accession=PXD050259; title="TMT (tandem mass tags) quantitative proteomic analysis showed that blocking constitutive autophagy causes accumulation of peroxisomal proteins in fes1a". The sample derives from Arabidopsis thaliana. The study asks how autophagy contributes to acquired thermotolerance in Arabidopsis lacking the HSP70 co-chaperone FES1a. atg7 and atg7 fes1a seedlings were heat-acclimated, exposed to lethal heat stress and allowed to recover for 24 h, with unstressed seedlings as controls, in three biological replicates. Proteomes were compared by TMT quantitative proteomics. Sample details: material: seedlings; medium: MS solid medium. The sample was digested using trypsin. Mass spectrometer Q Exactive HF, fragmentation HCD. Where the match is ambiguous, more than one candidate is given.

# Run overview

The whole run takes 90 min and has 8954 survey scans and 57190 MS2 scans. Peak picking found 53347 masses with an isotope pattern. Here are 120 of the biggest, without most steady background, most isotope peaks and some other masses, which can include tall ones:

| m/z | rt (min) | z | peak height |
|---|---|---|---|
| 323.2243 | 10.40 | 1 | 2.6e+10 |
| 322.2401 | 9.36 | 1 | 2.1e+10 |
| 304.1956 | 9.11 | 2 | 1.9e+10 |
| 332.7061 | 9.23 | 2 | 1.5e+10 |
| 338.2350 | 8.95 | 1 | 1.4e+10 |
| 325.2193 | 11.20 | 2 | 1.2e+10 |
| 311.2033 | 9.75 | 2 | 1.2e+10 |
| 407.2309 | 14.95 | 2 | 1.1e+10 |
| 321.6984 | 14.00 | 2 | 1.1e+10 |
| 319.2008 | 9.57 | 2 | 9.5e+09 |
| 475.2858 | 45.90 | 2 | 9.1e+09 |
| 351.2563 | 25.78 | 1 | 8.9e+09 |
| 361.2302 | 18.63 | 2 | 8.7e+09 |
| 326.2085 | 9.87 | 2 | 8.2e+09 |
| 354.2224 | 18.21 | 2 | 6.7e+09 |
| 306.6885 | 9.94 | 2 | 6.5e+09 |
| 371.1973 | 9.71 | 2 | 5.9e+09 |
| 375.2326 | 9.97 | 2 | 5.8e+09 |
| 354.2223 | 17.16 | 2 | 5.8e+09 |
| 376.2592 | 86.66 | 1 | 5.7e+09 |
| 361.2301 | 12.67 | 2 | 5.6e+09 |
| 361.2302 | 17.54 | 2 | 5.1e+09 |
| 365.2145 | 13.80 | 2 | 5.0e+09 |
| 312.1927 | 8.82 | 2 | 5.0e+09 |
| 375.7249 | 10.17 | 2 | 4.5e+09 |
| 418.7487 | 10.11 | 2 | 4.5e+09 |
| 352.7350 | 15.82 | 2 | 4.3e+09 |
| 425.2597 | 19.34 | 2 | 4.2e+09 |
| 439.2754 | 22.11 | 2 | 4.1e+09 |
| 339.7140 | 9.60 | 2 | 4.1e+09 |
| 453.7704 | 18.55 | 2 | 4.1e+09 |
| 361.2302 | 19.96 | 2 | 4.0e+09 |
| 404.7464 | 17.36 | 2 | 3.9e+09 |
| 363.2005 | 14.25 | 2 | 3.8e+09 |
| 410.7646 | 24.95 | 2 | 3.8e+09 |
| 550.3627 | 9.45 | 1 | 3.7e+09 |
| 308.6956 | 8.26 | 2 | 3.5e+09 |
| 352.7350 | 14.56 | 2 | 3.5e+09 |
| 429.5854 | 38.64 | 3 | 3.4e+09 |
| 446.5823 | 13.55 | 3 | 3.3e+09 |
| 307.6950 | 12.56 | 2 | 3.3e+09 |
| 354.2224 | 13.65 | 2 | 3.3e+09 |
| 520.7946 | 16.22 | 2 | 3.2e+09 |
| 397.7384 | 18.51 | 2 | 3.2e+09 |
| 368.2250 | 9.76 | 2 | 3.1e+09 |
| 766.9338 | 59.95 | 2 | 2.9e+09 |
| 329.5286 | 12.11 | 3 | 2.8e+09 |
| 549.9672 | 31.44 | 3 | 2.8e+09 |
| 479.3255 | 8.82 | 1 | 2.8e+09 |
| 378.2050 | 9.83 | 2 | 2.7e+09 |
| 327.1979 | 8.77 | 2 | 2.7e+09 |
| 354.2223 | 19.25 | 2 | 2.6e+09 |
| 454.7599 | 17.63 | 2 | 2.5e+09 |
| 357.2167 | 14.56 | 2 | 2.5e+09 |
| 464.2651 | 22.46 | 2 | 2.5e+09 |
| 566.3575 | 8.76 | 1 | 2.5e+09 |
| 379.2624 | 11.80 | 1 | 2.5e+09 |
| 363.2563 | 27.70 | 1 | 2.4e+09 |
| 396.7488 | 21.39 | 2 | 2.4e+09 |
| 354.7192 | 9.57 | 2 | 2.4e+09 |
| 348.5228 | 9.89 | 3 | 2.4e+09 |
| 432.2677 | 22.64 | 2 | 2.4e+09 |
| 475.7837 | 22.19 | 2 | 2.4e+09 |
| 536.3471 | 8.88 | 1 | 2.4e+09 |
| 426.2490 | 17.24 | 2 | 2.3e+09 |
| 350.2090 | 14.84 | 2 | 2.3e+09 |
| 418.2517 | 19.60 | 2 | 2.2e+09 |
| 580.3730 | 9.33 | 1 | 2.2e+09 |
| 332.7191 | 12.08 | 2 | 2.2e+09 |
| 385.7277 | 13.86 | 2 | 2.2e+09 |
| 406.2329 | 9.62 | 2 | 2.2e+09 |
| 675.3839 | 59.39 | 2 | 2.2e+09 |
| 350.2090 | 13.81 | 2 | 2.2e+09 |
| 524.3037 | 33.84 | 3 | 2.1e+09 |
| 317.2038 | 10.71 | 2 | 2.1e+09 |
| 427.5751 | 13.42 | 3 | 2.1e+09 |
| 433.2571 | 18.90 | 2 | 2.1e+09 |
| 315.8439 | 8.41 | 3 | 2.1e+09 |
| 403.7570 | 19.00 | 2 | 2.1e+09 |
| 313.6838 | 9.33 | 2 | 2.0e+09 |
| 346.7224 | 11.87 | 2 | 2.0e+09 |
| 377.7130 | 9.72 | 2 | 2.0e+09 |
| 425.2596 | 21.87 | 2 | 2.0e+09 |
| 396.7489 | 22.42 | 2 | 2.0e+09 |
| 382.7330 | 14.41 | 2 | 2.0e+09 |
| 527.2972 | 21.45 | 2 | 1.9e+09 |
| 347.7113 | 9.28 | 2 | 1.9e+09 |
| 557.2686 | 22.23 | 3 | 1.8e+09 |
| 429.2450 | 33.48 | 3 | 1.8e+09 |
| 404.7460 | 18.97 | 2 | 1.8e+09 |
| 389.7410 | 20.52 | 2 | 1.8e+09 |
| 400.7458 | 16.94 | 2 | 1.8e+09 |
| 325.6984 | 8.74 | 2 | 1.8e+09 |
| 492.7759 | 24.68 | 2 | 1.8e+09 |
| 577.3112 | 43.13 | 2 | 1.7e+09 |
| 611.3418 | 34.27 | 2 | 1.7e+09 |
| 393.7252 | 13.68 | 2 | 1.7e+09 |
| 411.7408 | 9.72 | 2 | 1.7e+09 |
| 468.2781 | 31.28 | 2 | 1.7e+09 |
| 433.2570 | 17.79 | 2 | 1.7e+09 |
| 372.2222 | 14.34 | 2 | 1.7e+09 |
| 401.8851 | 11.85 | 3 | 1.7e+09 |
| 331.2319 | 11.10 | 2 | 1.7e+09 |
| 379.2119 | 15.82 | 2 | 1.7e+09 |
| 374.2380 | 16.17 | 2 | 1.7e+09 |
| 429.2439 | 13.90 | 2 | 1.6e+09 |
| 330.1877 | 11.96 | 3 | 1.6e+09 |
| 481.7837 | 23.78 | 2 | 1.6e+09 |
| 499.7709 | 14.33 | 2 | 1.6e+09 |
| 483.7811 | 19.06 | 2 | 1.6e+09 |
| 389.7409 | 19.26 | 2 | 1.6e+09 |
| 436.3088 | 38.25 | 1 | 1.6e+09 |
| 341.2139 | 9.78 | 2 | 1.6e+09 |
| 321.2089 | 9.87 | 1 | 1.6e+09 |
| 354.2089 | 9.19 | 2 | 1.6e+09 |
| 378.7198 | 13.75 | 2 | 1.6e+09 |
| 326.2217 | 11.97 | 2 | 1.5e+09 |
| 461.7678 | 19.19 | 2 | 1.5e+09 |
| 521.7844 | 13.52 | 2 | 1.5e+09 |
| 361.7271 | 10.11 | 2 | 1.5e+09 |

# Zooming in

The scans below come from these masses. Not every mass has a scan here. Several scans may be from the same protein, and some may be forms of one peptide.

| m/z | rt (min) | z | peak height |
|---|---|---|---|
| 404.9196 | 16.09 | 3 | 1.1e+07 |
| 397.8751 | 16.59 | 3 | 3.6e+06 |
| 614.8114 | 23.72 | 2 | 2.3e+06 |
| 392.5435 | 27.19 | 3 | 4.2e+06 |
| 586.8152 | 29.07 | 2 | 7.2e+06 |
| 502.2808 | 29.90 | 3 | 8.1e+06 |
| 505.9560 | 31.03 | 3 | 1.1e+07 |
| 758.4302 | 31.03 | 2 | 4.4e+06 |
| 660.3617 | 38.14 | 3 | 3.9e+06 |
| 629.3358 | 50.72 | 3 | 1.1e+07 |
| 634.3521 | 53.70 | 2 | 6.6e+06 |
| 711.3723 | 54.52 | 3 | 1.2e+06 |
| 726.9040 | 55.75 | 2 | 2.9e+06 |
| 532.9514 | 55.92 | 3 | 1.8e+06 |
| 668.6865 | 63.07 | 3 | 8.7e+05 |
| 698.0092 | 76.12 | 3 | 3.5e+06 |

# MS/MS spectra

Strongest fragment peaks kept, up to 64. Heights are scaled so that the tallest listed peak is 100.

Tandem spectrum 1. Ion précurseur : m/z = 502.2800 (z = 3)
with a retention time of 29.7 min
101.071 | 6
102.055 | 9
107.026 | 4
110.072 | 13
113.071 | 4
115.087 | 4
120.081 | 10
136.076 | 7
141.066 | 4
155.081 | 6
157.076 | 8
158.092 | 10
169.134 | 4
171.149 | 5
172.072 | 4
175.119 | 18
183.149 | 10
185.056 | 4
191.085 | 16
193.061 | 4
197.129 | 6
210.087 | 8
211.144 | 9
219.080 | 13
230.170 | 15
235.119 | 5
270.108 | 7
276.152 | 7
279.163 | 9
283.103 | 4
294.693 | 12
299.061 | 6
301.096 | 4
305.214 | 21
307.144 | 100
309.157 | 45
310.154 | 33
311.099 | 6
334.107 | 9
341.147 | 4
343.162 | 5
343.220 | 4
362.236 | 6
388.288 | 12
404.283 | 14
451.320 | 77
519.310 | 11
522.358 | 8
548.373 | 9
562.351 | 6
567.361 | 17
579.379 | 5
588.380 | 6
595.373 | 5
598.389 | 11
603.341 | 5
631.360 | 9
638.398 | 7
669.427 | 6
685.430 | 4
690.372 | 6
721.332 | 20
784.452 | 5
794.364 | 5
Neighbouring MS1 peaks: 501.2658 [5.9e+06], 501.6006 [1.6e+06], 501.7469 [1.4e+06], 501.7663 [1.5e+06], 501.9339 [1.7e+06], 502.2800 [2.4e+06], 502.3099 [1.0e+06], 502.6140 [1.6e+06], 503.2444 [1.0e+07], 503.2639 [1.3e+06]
Best candidate: [TMTpro]-GEDDVPHK[TMTpro], 0.95
Source protein: Protein SEEDLING PLASTID DEVELOPMENT 1 (SPD1, F4J3R7)
Ions assigned: 451.320 [y1], 588.380 [y2], 294.693 [y2++], 685.430 [y3], 343.220 [y3++], 362.236 [b1], 721.332 [b4], 102.055 [immonium E], 110.072 [immonium H], 305.214 [cleaved tag]

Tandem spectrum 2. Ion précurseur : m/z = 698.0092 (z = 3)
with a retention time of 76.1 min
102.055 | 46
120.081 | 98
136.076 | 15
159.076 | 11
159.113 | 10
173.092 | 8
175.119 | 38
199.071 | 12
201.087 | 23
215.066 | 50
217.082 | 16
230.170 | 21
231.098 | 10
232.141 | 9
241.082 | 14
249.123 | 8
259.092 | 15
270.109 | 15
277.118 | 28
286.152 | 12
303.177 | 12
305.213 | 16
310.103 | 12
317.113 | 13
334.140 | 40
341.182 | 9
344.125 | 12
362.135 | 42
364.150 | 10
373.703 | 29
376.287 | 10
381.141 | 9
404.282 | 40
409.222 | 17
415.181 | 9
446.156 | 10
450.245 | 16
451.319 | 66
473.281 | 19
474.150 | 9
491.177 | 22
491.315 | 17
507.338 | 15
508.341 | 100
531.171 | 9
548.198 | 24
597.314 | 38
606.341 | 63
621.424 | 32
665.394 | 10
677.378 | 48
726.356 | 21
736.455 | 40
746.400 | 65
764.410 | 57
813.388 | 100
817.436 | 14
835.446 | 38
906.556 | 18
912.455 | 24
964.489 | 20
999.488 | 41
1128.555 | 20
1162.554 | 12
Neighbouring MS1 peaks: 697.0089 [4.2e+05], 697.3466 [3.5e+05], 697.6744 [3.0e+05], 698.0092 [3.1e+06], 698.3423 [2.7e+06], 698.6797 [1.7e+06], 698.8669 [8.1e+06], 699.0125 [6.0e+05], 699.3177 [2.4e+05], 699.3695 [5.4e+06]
Best candidate: [TMTpro]-VSDASAEESVSEFFQR, 0.99
Source protein: Protoporphyrinogen oxidase 2, chloroplastic/mitochondrial (PPOX2, Q8S9J1)
Ions assigned: 175.119 [y1], 303.177 [y2], 450.245 [y3], 597.314 [y4], 726.356 [y5], 813.388 [y6], 912.455 [y7], 999.488 [y8], 404.282 [b1], 491.315 [b2], 606.341 [b3], 677.378 [b4], 764.410 [b5], 835.446 [b6], 964.489 [b7], 286.152 [y2-NH3], 746.400 [b5-H2O], 817.436 [b6-H2O], 1162.554 [b9-H2O], 376.287 [a1], 159.076 [int AS], 173.092 [int AE-CO], 199.071 [int ES-H2O], 201.087 [int AE], 217.082 [int ES], 231.098 [int EE-CO], 241.082 [int EE-H2O], 249.123 [int EF-CO], 259.092 [int EE], 277.118 [int EF], 364.150 [int SEF], 102.055 [immonium E], 120.081 [immonium F], 305.213 [cleaved tag]

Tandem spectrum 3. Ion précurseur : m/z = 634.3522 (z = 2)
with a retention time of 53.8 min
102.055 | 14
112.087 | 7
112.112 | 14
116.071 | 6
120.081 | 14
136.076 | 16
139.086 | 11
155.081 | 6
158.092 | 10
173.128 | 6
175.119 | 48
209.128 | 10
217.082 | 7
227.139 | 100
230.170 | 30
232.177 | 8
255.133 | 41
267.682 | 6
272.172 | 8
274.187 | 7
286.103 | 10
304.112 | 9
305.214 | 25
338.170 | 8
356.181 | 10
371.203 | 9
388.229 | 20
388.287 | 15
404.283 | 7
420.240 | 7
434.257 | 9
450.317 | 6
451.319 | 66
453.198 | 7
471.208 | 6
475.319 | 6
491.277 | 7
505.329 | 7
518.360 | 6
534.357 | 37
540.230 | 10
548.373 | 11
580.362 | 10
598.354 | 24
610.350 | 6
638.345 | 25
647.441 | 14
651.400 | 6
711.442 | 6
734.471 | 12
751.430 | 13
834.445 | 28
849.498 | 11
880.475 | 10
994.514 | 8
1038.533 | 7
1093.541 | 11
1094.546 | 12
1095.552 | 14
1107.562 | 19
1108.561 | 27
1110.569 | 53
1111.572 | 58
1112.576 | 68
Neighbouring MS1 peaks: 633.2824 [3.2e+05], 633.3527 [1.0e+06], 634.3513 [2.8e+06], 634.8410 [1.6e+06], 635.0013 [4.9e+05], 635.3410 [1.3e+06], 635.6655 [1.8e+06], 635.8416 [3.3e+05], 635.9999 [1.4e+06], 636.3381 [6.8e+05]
Best candidate: [TMTpro]-EGFIENVR, 0.99
Source protein: Small ribosomal subunit protein uS8c (rps8, P56801)
Ions assigned: 175.119 [y1], 274.187 [y2], 388.229 [y3], 834.445 [y7], 434.257 [b1], 491.277 [b2], 638.345 [b3], 751.430 [b4], 880.475 [b5], 994.514 [b6], 158.092 [y1-NH3], 371.203 [y3-NH3], 610.350 [a3], 102.055 [immonium E], 112.087 [immonium R-NH3], 120.081 [immonium F], 305.214 [cleaved tag]

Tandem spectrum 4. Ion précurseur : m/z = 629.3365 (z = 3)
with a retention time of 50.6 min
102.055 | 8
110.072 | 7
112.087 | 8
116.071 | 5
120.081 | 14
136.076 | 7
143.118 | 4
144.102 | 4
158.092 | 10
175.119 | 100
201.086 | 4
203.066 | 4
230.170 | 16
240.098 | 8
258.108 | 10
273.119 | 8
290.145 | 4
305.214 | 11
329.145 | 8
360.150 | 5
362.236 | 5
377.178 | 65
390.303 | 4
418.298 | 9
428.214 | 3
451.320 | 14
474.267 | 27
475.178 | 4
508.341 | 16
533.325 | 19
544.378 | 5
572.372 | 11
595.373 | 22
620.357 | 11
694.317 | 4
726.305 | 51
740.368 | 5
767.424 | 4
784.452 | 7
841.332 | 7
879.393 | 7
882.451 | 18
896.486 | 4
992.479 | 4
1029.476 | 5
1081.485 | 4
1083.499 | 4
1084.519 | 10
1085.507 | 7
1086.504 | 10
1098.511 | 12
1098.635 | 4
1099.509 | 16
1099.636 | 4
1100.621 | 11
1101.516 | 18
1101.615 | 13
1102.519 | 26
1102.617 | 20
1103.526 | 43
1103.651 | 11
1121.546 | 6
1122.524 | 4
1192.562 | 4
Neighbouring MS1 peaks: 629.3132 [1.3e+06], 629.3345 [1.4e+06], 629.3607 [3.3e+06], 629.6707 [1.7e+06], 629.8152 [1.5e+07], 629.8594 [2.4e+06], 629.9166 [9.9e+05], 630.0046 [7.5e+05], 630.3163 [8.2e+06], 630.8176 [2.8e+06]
Best candidate: [Acetyl]-ASGAVADHQIEAVSGK[TMTpro], 0.99
Source protein: Protoporphyrinogen oxidase 2, chloroplastic/mitochondrial (PPOX2, Q8S9J1)
Ions assigned: 451.320 [y1], 508.341 [y2], 595.373 [y3], 201.086 [b2], 258.108 [b3], 329.145 [b4], 428.214 [b5], 879.393 [b9], 992.479 [b10], 1192.562 [b12], 240.098 [b3-H2O], 102.055 [immonium E], 110.072 [immonium H], 305.214 [cleaved tag]
Probable second peptide in the scan: [TMTpro]-LDSFDSDR (2+, m/z 629.82): 175.119 [y1], 290.145 [y2], 377.178 [y3], 533.325 [b2], 620.357 [b3], 726.305 [y6], 767.424 [b4], 841.332 [y7], 882.451 [b5]

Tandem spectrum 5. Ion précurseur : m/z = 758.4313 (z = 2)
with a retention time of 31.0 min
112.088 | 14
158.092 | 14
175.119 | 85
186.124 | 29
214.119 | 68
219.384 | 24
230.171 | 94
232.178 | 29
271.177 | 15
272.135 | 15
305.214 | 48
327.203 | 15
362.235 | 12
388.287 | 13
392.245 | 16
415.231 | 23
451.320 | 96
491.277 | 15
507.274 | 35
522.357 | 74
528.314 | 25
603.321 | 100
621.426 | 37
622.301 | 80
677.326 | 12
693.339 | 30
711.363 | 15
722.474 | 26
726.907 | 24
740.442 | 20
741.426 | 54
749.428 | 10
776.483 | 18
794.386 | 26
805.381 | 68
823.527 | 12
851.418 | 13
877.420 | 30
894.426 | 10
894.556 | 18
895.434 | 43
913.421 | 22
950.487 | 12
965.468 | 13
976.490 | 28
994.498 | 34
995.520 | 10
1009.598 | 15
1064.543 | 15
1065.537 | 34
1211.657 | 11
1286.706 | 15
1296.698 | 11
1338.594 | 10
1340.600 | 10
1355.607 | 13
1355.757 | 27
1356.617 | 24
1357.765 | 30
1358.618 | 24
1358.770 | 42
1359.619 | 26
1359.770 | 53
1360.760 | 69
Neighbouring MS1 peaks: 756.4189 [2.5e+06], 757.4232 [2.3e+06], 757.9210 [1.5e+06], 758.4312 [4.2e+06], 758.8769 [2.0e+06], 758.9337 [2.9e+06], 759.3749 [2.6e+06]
Best candidate: [TMTpro]-SDDATTVAK[TMTpro], 0.99
Source protein: WPP domain-containing protein 2 (WPP2, Q9C500)
Ions assigned: 451.320 [y1], 522.357 [y2], 621.426 [y3], 722.474 [y4], 823.527 [y5], 894.556 [y6], 392.245 [b1], 507.274 [b2], 622.301 [b3], 693.339 [b4], 794.386 [b5], 895.434 [b6], 994.498 [b7], 1065.537 [b8], 877.420 [b6-H2O], 976.490 [b7-H2O], 749.428 [parent-H2O++], 305.214 [cleaved tag]

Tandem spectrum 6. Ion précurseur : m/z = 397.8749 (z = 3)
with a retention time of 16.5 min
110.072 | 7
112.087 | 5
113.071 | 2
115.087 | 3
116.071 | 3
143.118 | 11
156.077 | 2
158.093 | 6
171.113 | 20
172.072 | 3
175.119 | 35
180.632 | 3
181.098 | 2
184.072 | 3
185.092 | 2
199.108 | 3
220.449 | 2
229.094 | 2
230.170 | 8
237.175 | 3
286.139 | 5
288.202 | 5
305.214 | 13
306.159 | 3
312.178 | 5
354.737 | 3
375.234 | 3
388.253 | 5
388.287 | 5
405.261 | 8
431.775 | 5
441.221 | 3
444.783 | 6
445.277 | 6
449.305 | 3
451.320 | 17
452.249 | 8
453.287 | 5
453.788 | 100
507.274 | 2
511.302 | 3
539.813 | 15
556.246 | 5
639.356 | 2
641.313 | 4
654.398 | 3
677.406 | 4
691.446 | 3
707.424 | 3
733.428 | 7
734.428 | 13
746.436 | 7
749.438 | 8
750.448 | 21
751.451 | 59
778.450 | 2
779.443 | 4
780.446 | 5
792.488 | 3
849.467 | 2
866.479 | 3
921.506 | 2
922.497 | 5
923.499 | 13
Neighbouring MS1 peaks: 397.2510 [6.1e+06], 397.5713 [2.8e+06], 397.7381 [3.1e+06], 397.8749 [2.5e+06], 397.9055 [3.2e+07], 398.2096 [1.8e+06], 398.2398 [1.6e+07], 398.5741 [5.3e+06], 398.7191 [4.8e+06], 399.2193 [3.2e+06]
Best candidate: [TMTpro]-M[Oxidation]LADEHR, 0.90
Source protein: Protein SEEDLING PLASTID DEVELOPMENT 1 (SPD1, F4J3R7)
Ions assigned: 175.119 [y1], 312.178 [y2], 441.221 [y3], 556.246 [y4], 452.249 [b1], 158.093 [y1-NH3], 110.072 [immonium H], 112.087 [immonium R-NH3], 305.214 [cleaved tag]

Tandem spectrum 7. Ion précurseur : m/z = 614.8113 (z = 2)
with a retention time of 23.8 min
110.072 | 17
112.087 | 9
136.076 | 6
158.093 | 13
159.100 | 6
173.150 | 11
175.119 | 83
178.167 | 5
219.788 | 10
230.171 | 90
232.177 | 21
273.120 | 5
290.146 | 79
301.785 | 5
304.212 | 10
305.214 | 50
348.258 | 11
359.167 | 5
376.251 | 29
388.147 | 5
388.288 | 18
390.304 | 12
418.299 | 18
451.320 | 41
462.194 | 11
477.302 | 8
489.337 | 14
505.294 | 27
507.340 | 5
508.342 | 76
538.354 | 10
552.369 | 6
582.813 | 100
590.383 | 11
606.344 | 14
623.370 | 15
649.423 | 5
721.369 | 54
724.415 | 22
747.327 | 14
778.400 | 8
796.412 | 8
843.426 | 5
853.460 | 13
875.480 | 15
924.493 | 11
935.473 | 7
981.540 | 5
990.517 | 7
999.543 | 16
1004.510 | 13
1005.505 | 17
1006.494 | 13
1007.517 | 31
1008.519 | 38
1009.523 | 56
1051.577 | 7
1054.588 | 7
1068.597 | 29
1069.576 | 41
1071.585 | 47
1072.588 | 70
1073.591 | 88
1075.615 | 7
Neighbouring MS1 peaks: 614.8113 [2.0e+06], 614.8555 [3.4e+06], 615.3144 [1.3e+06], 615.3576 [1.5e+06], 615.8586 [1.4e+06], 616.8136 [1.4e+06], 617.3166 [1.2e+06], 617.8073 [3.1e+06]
Best candidate: [TMTpro]-IATSM[Oxidation]DDR, 0.75; none of these, 0.25
Source protein: Nuclear pore complex protein NUP96 (NUP96, Q8LLD0), if the peptide is right
Ions assigned: 175.119 [y1], 290.146 [y2], 418.299 [b1], 489.337 [b2], 590.383 [b3], 158.093 [y1-NH3], 273.120 [y2-NH3], 388.147 [y3-NH3], 747.327 [y7-CH4SO], 875.480 [b6-CH4SO], 390.304 [a1], 582.813 [parent-CH4SO++], 112.087 [immonium R-NH3], 305.214 [cleaved tag]

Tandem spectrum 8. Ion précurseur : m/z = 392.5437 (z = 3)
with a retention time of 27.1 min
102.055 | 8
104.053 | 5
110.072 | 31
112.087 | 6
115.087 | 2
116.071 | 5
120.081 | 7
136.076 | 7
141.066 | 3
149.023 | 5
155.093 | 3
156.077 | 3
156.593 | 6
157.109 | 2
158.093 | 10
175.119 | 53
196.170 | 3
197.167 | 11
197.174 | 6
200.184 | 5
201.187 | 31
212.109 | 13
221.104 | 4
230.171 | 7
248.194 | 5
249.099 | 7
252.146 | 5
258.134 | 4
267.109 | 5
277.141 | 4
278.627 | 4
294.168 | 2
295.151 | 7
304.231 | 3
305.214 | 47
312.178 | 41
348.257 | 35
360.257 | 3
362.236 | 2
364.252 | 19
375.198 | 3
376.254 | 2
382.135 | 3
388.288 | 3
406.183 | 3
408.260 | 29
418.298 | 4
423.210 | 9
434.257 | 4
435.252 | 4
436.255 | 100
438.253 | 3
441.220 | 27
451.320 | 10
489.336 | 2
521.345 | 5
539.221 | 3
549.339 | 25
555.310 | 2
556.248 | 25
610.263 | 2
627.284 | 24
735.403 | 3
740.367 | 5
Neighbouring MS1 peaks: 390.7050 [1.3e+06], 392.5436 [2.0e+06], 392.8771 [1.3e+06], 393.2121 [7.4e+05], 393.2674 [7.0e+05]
Relative to scan 6, this peptide measures about 15.99 Da lighter. Recurring here: that scan's y1, y2, y3 and y4. Moved by the same mass: scan 6's b1 to 436.255.
Best candidate: [TMTpro]-MLADEHR, 0.99
Source protein: Protein SEEDLING PLASTID DEVELOPMENT 1 (SPD1, F4J3R7)
Ions assigned: 175.119 [y1], 312.178 [y2], 156.593 [y2++], 441.220 [y3], 556.248 [y4], 278.627 [y4++], 627.284 [y5], 740.367 [y6], 436.255 [b1], 549.339 [b2], 735.403 [b4], 157.109 [y1-H2O], 158.093 [y1-NH3], 294.168 [y2-H2O], 295.151 [y2-NH3], 423.210 [y3-H2O], 212.109 [y3-H2O++], 539.221 [y4-NH3], 610.263 [y5-NH3], 408.260 [a1], 521.345 [a2], 249.099 [int EH-H2O], 267.109 [int EH], 382.135 [int DEH], 102.055 [immonium E], 104.053 [immonium M], 110.072 [immonium H], 112.087 [immonium R-NH3], 305.214 [cleaved tag]

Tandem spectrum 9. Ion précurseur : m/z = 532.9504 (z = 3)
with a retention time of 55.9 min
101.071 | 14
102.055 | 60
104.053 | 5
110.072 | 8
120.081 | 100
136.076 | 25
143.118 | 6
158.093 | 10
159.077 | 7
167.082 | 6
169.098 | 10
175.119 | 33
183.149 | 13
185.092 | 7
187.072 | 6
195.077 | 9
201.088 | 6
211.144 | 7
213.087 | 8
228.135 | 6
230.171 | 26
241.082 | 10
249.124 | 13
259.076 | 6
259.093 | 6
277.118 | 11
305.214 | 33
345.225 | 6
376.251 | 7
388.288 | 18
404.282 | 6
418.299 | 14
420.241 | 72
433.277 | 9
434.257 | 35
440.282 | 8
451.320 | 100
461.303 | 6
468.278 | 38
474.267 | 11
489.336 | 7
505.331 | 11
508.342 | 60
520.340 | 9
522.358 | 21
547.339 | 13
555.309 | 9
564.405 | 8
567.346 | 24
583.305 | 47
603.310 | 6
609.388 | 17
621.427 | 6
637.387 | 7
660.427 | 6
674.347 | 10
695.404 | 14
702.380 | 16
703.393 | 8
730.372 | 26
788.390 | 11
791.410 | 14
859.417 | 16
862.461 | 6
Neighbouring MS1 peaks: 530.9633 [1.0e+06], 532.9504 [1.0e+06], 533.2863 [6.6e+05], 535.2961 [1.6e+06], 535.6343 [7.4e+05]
Best candidate: [TMTpro]-DYFEETGK[TMTpro], 0.99
Source protein: ADP-glucose phosphorylase (At5g18200, Q9FK51)
Ions assigned: 451.320 [y1], 508.342 [y2], 609.388 [y3], 420.241 [b1], 583.305 [b2], 730.372 [b3], 859.417 [b4], 555.309 [a2], 702.380 [a3], 159.077 [int TG], 241.082 [int EE-H2O], 249.124 [int FE-CO], 259.093 [int EE], 277.118 [int FE], 102.055 [immonium E], 120.081 [immonium F], 136.076 [immonium Y], 305.214 [cleaved tag]

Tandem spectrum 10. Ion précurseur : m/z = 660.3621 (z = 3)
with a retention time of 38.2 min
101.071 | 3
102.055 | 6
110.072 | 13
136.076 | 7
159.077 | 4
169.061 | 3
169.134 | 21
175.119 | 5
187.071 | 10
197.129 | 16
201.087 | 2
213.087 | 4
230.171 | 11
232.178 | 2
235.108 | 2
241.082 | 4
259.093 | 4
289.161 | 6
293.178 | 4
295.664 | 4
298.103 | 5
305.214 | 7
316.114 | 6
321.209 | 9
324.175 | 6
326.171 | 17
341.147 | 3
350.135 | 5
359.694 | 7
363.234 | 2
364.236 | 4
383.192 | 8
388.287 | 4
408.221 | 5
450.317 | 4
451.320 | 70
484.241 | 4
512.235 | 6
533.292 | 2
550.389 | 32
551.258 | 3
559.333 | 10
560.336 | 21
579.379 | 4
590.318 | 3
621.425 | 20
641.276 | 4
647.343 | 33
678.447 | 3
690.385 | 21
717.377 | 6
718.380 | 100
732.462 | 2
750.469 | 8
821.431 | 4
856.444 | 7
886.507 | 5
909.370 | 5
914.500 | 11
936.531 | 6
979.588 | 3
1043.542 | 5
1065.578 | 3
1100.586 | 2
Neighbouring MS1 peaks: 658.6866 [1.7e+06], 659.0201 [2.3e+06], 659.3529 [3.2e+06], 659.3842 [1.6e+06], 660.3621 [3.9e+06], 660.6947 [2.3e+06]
Best candidate: [TMTpro]-GGGGGGAPVEGEEAVK[TMTpro], 0.99
Source protein: hypothetical protein (At4g05400, A0A384LFU6)
Ions assigned: 451.320 [y1], 550.389 [y2], 621.425 [y3], 750.469 [y4], 936.531 [y6], 1065.578 [y7], 590.318 [b5], 647.343 [b6], 718.380 [b7], 914.500 [b9], 1043.542 [b10], 732.462 [y4-H2O], 690.385 [a7], 886.507 [a9], 159.077 [int EG-CO], 169.061 [int EG-H2O], 169.134 [int PV-CO], 187.071 [int EG], 197.129 [int PV], 201.087 [int EA], 241.082 [int EE-H2O], 259.093 [int EE], 298.103 [int EGE-H2O], 316.114 [int EGE], 326.171 [int PVE], 383.192 [int PVEG], 512.235 [int PVEGE], 641.276 [int PVEGEE], 102.055 [immonium E], 305.214 [cleaved tag]

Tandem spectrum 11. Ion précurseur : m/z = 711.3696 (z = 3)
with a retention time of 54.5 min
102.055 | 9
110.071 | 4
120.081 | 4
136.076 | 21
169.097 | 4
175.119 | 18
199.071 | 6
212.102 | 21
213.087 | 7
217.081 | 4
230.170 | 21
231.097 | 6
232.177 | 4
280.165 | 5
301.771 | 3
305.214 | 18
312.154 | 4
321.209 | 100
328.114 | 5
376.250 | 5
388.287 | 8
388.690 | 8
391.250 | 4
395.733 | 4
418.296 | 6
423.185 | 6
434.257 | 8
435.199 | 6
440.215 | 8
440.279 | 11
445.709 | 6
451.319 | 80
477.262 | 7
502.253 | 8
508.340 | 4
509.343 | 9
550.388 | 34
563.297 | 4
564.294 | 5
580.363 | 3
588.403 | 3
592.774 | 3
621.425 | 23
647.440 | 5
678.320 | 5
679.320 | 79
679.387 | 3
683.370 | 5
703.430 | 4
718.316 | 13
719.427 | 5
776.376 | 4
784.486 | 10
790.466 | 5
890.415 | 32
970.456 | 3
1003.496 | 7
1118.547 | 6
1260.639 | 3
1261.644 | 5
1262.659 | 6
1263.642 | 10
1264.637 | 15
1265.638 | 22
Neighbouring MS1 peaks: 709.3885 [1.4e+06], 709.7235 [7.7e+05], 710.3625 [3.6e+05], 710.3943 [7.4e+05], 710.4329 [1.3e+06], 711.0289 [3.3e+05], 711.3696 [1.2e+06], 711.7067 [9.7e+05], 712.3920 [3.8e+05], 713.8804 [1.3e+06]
Best candidate: [TMTpro]-GDSDPNLDTEYAVK[TMTpro], 0.99
Source protein: Peroxidase 56 (PER56, Q9LXG3)
Ions assigned: 451.319 [y1], 550.388 [y2], 621.425 [y3], 784.486 [y4], 477.262 [b2], 564.294 [b3], 679.320 [b4], 776.376 [b5], 890.415 [b6], 1003.496 [b7], 440.215 [int DPNL], 102.055 [immonium E], 136.076 [immonium Y], 305.214 [cleaved tag]

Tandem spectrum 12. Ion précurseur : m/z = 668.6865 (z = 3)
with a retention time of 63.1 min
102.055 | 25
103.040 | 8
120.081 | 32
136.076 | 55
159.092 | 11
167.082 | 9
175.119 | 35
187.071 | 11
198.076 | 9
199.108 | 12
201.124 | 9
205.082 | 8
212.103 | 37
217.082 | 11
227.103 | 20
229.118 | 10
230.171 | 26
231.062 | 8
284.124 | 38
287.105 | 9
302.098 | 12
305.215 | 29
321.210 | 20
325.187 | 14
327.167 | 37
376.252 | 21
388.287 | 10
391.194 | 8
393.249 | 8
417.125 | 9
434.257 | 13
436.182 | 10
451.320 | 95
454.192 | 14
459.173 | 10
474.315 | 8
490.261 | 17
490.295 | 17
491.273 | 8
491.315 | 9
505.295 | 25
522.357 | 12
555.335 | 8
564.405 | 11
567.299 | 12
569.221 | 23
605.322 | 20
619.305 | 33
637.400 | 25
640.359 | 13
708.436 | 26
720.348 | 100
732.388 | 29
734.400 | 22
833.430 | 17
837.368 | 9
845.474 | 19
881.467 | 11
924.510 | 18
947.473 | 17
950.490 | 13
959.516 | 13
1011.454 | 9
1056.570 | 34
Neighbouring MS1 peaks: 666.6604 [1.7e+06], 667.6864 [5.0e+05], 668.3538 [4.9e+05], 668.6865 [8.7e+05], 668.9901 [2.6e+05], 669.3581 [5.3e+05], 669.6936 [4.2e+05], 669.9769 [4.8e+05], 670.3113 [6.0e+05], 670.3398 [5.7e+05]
Best candidate: [TMTpro]-ANDDINPNLIEVSER selected as M+1, 0.99
Source protein: Protein RDM16 (RDM16, Q9C7E7)
Ions assigned: 175.119 [y1], 391.194 [y3], 490.261 [y4], 619.305 [y5], 732.388 [y6], 845.474 [y7], 959.516 [y8], 1056.570 [y9], 376.252 [b1], 490.295 [b2], 605.322 [b3], 720.348 [b4], 833.430 [b5], 947.473 [b6], 325.187 [int INP], 102.055 [immonium E], 305.215 [cleaved tag]

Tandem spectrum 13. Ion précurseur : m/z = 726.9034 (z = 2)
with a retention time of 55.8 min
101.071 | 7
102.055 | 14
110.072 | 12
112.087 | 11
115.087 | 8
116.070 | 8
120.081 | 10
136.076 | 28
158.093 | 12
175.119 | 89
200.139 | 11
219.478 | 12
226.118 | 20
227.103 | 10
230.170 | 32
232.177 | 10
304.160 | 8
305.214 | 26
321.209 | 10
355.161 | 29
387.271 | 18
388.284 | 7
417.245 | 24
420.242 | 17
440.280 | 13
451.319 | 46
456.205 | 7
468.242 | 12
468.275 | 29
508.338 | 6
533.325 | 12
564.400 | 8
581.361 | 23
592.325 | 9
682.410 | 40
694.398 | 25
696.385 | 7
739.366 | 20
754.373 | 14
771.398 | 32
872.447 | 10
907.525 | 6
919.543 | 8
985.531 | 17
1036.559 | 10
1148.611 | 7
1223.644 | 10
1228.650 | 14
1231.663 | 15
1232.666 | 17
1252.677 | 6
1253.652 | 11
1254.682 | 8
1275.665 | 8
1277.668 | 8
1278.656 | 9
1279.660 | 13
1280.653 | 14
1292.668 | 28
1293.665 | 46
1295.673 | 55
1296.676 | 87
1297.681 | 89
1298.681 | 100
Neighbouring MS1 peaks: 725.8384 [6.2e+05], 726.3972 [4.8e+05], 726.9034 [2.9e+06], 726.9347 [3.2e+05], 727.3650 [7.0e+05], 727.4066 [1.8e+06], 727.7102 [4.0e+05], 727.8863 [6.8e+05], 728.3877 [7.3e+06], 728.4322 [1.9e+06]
Best candidate: [TMTpro]-YLTPQEIER, 0.99
Source protein: hypothetical protein (At4g05400, A0A384LFU6)
Ions assigned: 175.119 [y1], 304.160 [y2], 417.245 [y3], 771.398 [y6], 872.447 [y7], 985.531 [y8], 468.275 [b1], 581.361 [b2], 682.410 [b3], 907.525 [b5], 1036.559 [b6], 158.093 [y1-NH3], 754.373 [y6-NH3], 440.280 [a1], 355.161 [int PQE], 468.242 [int PQEI], 101.071 [immonium Q], 102.055 [immonium E], 112.087 [immonium R-NH3], 136.076 [immonium Y], 305.214 [cleaved tag]

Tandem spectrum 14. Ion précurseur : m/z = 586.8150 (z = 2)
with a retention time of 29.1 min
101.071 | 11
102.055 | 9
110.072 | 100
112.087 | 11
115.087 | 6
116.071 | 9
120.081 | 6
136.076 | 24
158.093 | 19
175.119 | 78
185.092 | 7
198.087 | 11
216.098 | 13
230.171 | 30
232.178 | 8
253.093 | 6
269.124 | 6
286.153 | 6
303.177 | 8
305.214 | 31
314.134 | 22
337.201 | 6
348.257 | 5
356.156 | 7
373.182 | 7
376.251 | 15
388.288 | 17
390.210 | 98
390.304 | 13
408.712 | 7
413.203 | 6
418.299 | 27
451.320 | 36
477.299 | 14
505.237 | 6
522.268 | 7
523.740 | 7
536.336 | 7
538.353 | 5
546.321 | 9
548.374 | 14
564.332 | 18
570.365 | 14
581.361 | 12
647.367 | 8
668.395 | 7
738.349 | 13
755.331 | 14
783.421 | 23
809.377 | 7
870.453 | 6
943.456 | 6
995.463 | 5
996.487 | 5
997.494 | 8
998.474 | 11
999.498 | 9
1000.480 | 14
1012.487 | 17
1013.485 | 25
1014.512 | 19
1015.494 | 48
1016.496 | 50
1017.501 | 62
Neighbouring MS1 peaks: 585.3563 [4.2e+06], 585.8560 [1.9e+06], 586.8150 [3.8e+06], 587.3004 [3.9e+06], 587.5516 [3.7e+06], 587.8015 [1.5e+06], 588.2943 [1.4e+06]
Best candidate: [TMTpro]-IYSN[Deamidated]SQR, 0.99
Source protein: Small ribosomal subunit protein uS8c (rps8, P56801)
Ions assigned: 175.119 [y1], 303.177 [y2], 390.210 [y3], 505.237 [y4], 755.331 [y6], 418.299 [b1], 581.361 [b2], 668.395 [b3], 783.421 [b4], 870.453 [b5], 158.093 [y1-NH3], 286.153 [y2-NH3], 373.182 [y3-NH3], 390.304 [a1], 101.071 [immonium Q], 112.087 [immonium R-NH3], 136.076 [immonium Y], 305.214 [cleaved tag]

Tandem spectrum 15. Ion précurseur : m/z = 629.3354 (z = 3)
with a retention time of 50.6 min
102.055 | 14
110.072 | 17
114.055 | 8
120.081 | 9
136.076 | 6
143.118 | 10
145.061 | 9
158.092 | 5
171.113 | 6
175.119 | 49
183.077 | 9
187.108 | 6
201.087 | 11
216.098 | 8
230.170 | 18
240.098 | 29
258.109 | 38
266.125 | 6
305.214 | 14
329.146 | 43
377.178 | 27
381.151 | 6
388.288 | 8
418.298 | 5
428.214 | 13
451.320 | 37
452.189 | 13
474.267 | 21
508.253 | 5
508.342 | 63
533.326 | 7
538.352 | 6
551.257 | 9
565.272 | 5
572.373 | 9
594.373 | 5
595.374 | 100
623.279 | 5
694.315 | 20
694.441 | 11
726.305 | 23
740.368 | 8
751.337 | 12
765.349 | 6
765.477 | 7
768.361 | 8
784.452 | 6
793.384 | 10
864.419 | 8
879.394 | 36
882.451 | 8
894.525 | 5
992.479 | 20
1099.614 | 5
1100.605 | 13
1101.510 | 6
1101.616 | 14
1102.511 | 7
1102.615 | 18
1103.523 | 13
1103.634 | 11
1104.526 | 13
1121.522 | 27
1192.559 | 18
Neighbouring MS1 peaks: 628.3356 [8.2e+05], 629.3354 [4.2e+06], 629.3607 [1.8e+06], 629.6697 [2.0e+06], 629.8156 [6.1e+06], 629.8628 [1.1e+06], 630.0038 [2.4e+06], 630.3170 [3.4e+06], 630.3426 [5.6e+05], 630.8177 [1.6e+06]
The same precursor as scan 4 and at about the same time. Shared peaks include scan 4's b4, b5, b9, b10, b12, y1, y2 and y3.
Best candidate: [Acetyl]-ASGAVADHQIEAVSGK[TMTpro], 0.99
Source protein: Protoporphyrinogen oxidase 2, chloroplastic/mitochondrial (PPOX2, Q8S9J1)
Ions assigned: 451.320 [y1], 508.342 [y2], 595.374 [y3], 694.441 [y4], 765.477 [y5], 894.525 [y6], 114.055 [b1], 201.087 [b2], 258.109 [b3], 329.146 [b4], 428.214 [b5], 751.337 [b8], 879.394 [b9], 992.479 [b10], 1121.522 [b11], 1192.559 [b12], 183.077 [b2-H2O], 240.098 [b3-H2O], 143.118 [int AV-CO], 145.061 [int SG], 171.113 [int AV], 187.108 [int VS], 216.098 [int SGA], 266.125 [int HQ], 381.151 [int DHQ], 452.189 [int ADHQ], 508.253 [int HQIE], 102.055 [immonium E], 110.072 [immonium H], 305.214 [cleaved tag]

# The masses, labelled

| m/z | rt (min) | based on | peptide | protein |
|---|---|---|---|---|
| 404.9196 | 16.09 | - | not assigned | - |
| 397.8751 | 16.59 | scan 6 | [TMTpro]-M[Oxidation]LADEHR | SPD1 |
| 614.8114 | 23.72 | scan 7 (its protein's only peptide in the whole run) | [TMTpro]-IATSM[Oxidation]DDR (uncertain) | NUP96, if the peptide is right (rests on one peptide) |
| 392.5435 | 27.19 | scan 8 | [TMTpro]-MLADEHR | SPD1 |
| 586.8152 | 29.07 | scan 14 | [TMTpro]-IYSN[Deamidated]SQR | rps8 |
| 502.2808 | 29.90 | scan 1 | [TMTpro]-GEDDVPHK[TMTpro] | SPD1 |
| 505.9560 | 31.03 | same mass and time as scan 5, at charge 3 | [TMTpro]-SDDATTVAK[TMTpro] | WPP2 |
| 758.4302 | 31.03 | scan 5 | [TMTpro]-SDDATTVAK[TMTpro] | WPP2 |
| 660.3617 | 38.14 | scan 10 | [TMTpro]-GGGGGGAPVEGEEAVK[TMTpro] | hypothetical protein (A0A384LFU6) |
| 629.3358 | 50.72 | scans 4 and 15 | [Acetyl]-ASGAVADHQIEAVSGK[TMTpro] | PPOX2 |
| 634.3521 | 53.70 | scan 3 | [TMTpro]-EGFIENVR | rps8 |
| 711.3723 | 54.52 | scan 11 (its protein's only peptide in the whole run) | [TMTpro]-GDSDPNLDTEYAVK[TMTpro] | PER56 (rests on one peptide) |
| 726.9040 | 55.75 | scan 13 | [TMTpro]-YLTPQEIER | hypothetical protein (A0A384LFU6) |
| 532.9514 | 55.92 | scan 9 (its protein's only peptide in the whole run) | [TMTpro]-DYFEETGK[TMTpro] | At5g18200 (rests on one peptide) |
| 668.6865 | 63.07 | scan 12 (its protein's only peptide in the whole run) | [TMTpro]-ANDDINPNLIEVSER selected as M+1 | RDM16 (rests on one peptide) |
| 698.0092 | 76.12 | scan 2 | [TMTpro]-VSDASAEESVSEFFQR | PPOX2 |

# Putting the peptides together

- Scans 1, 6 and 8: 2 peptides of Protein SEEDLING PLASTID DEVELOPMENT 1 (SPD1, F4J3R7). These scans cover residues 236-242 and 412-419 of its 684 residues.
- Scans 2, 4 and 15: 2 peptides of Protoporphyrinogen oxidase 2, chloroplastic/mitochondrial (PPOX2, Q8S9J1). These scans cover residues 2-17 and 147-162 of its 508 residues.
- Scans 3 and 14: 2 peptides of Small ribosomal subunit protein uS8c (rps8, P56801). These scans cover residues 42-49 and 89-95 of its 134 residues.
- Scans 10 and 13: 2 peptides of hypothetical protein (At4g05400, A0A384LFU6). These scans cover residues 50-65 and 90-98 of its 250 residues.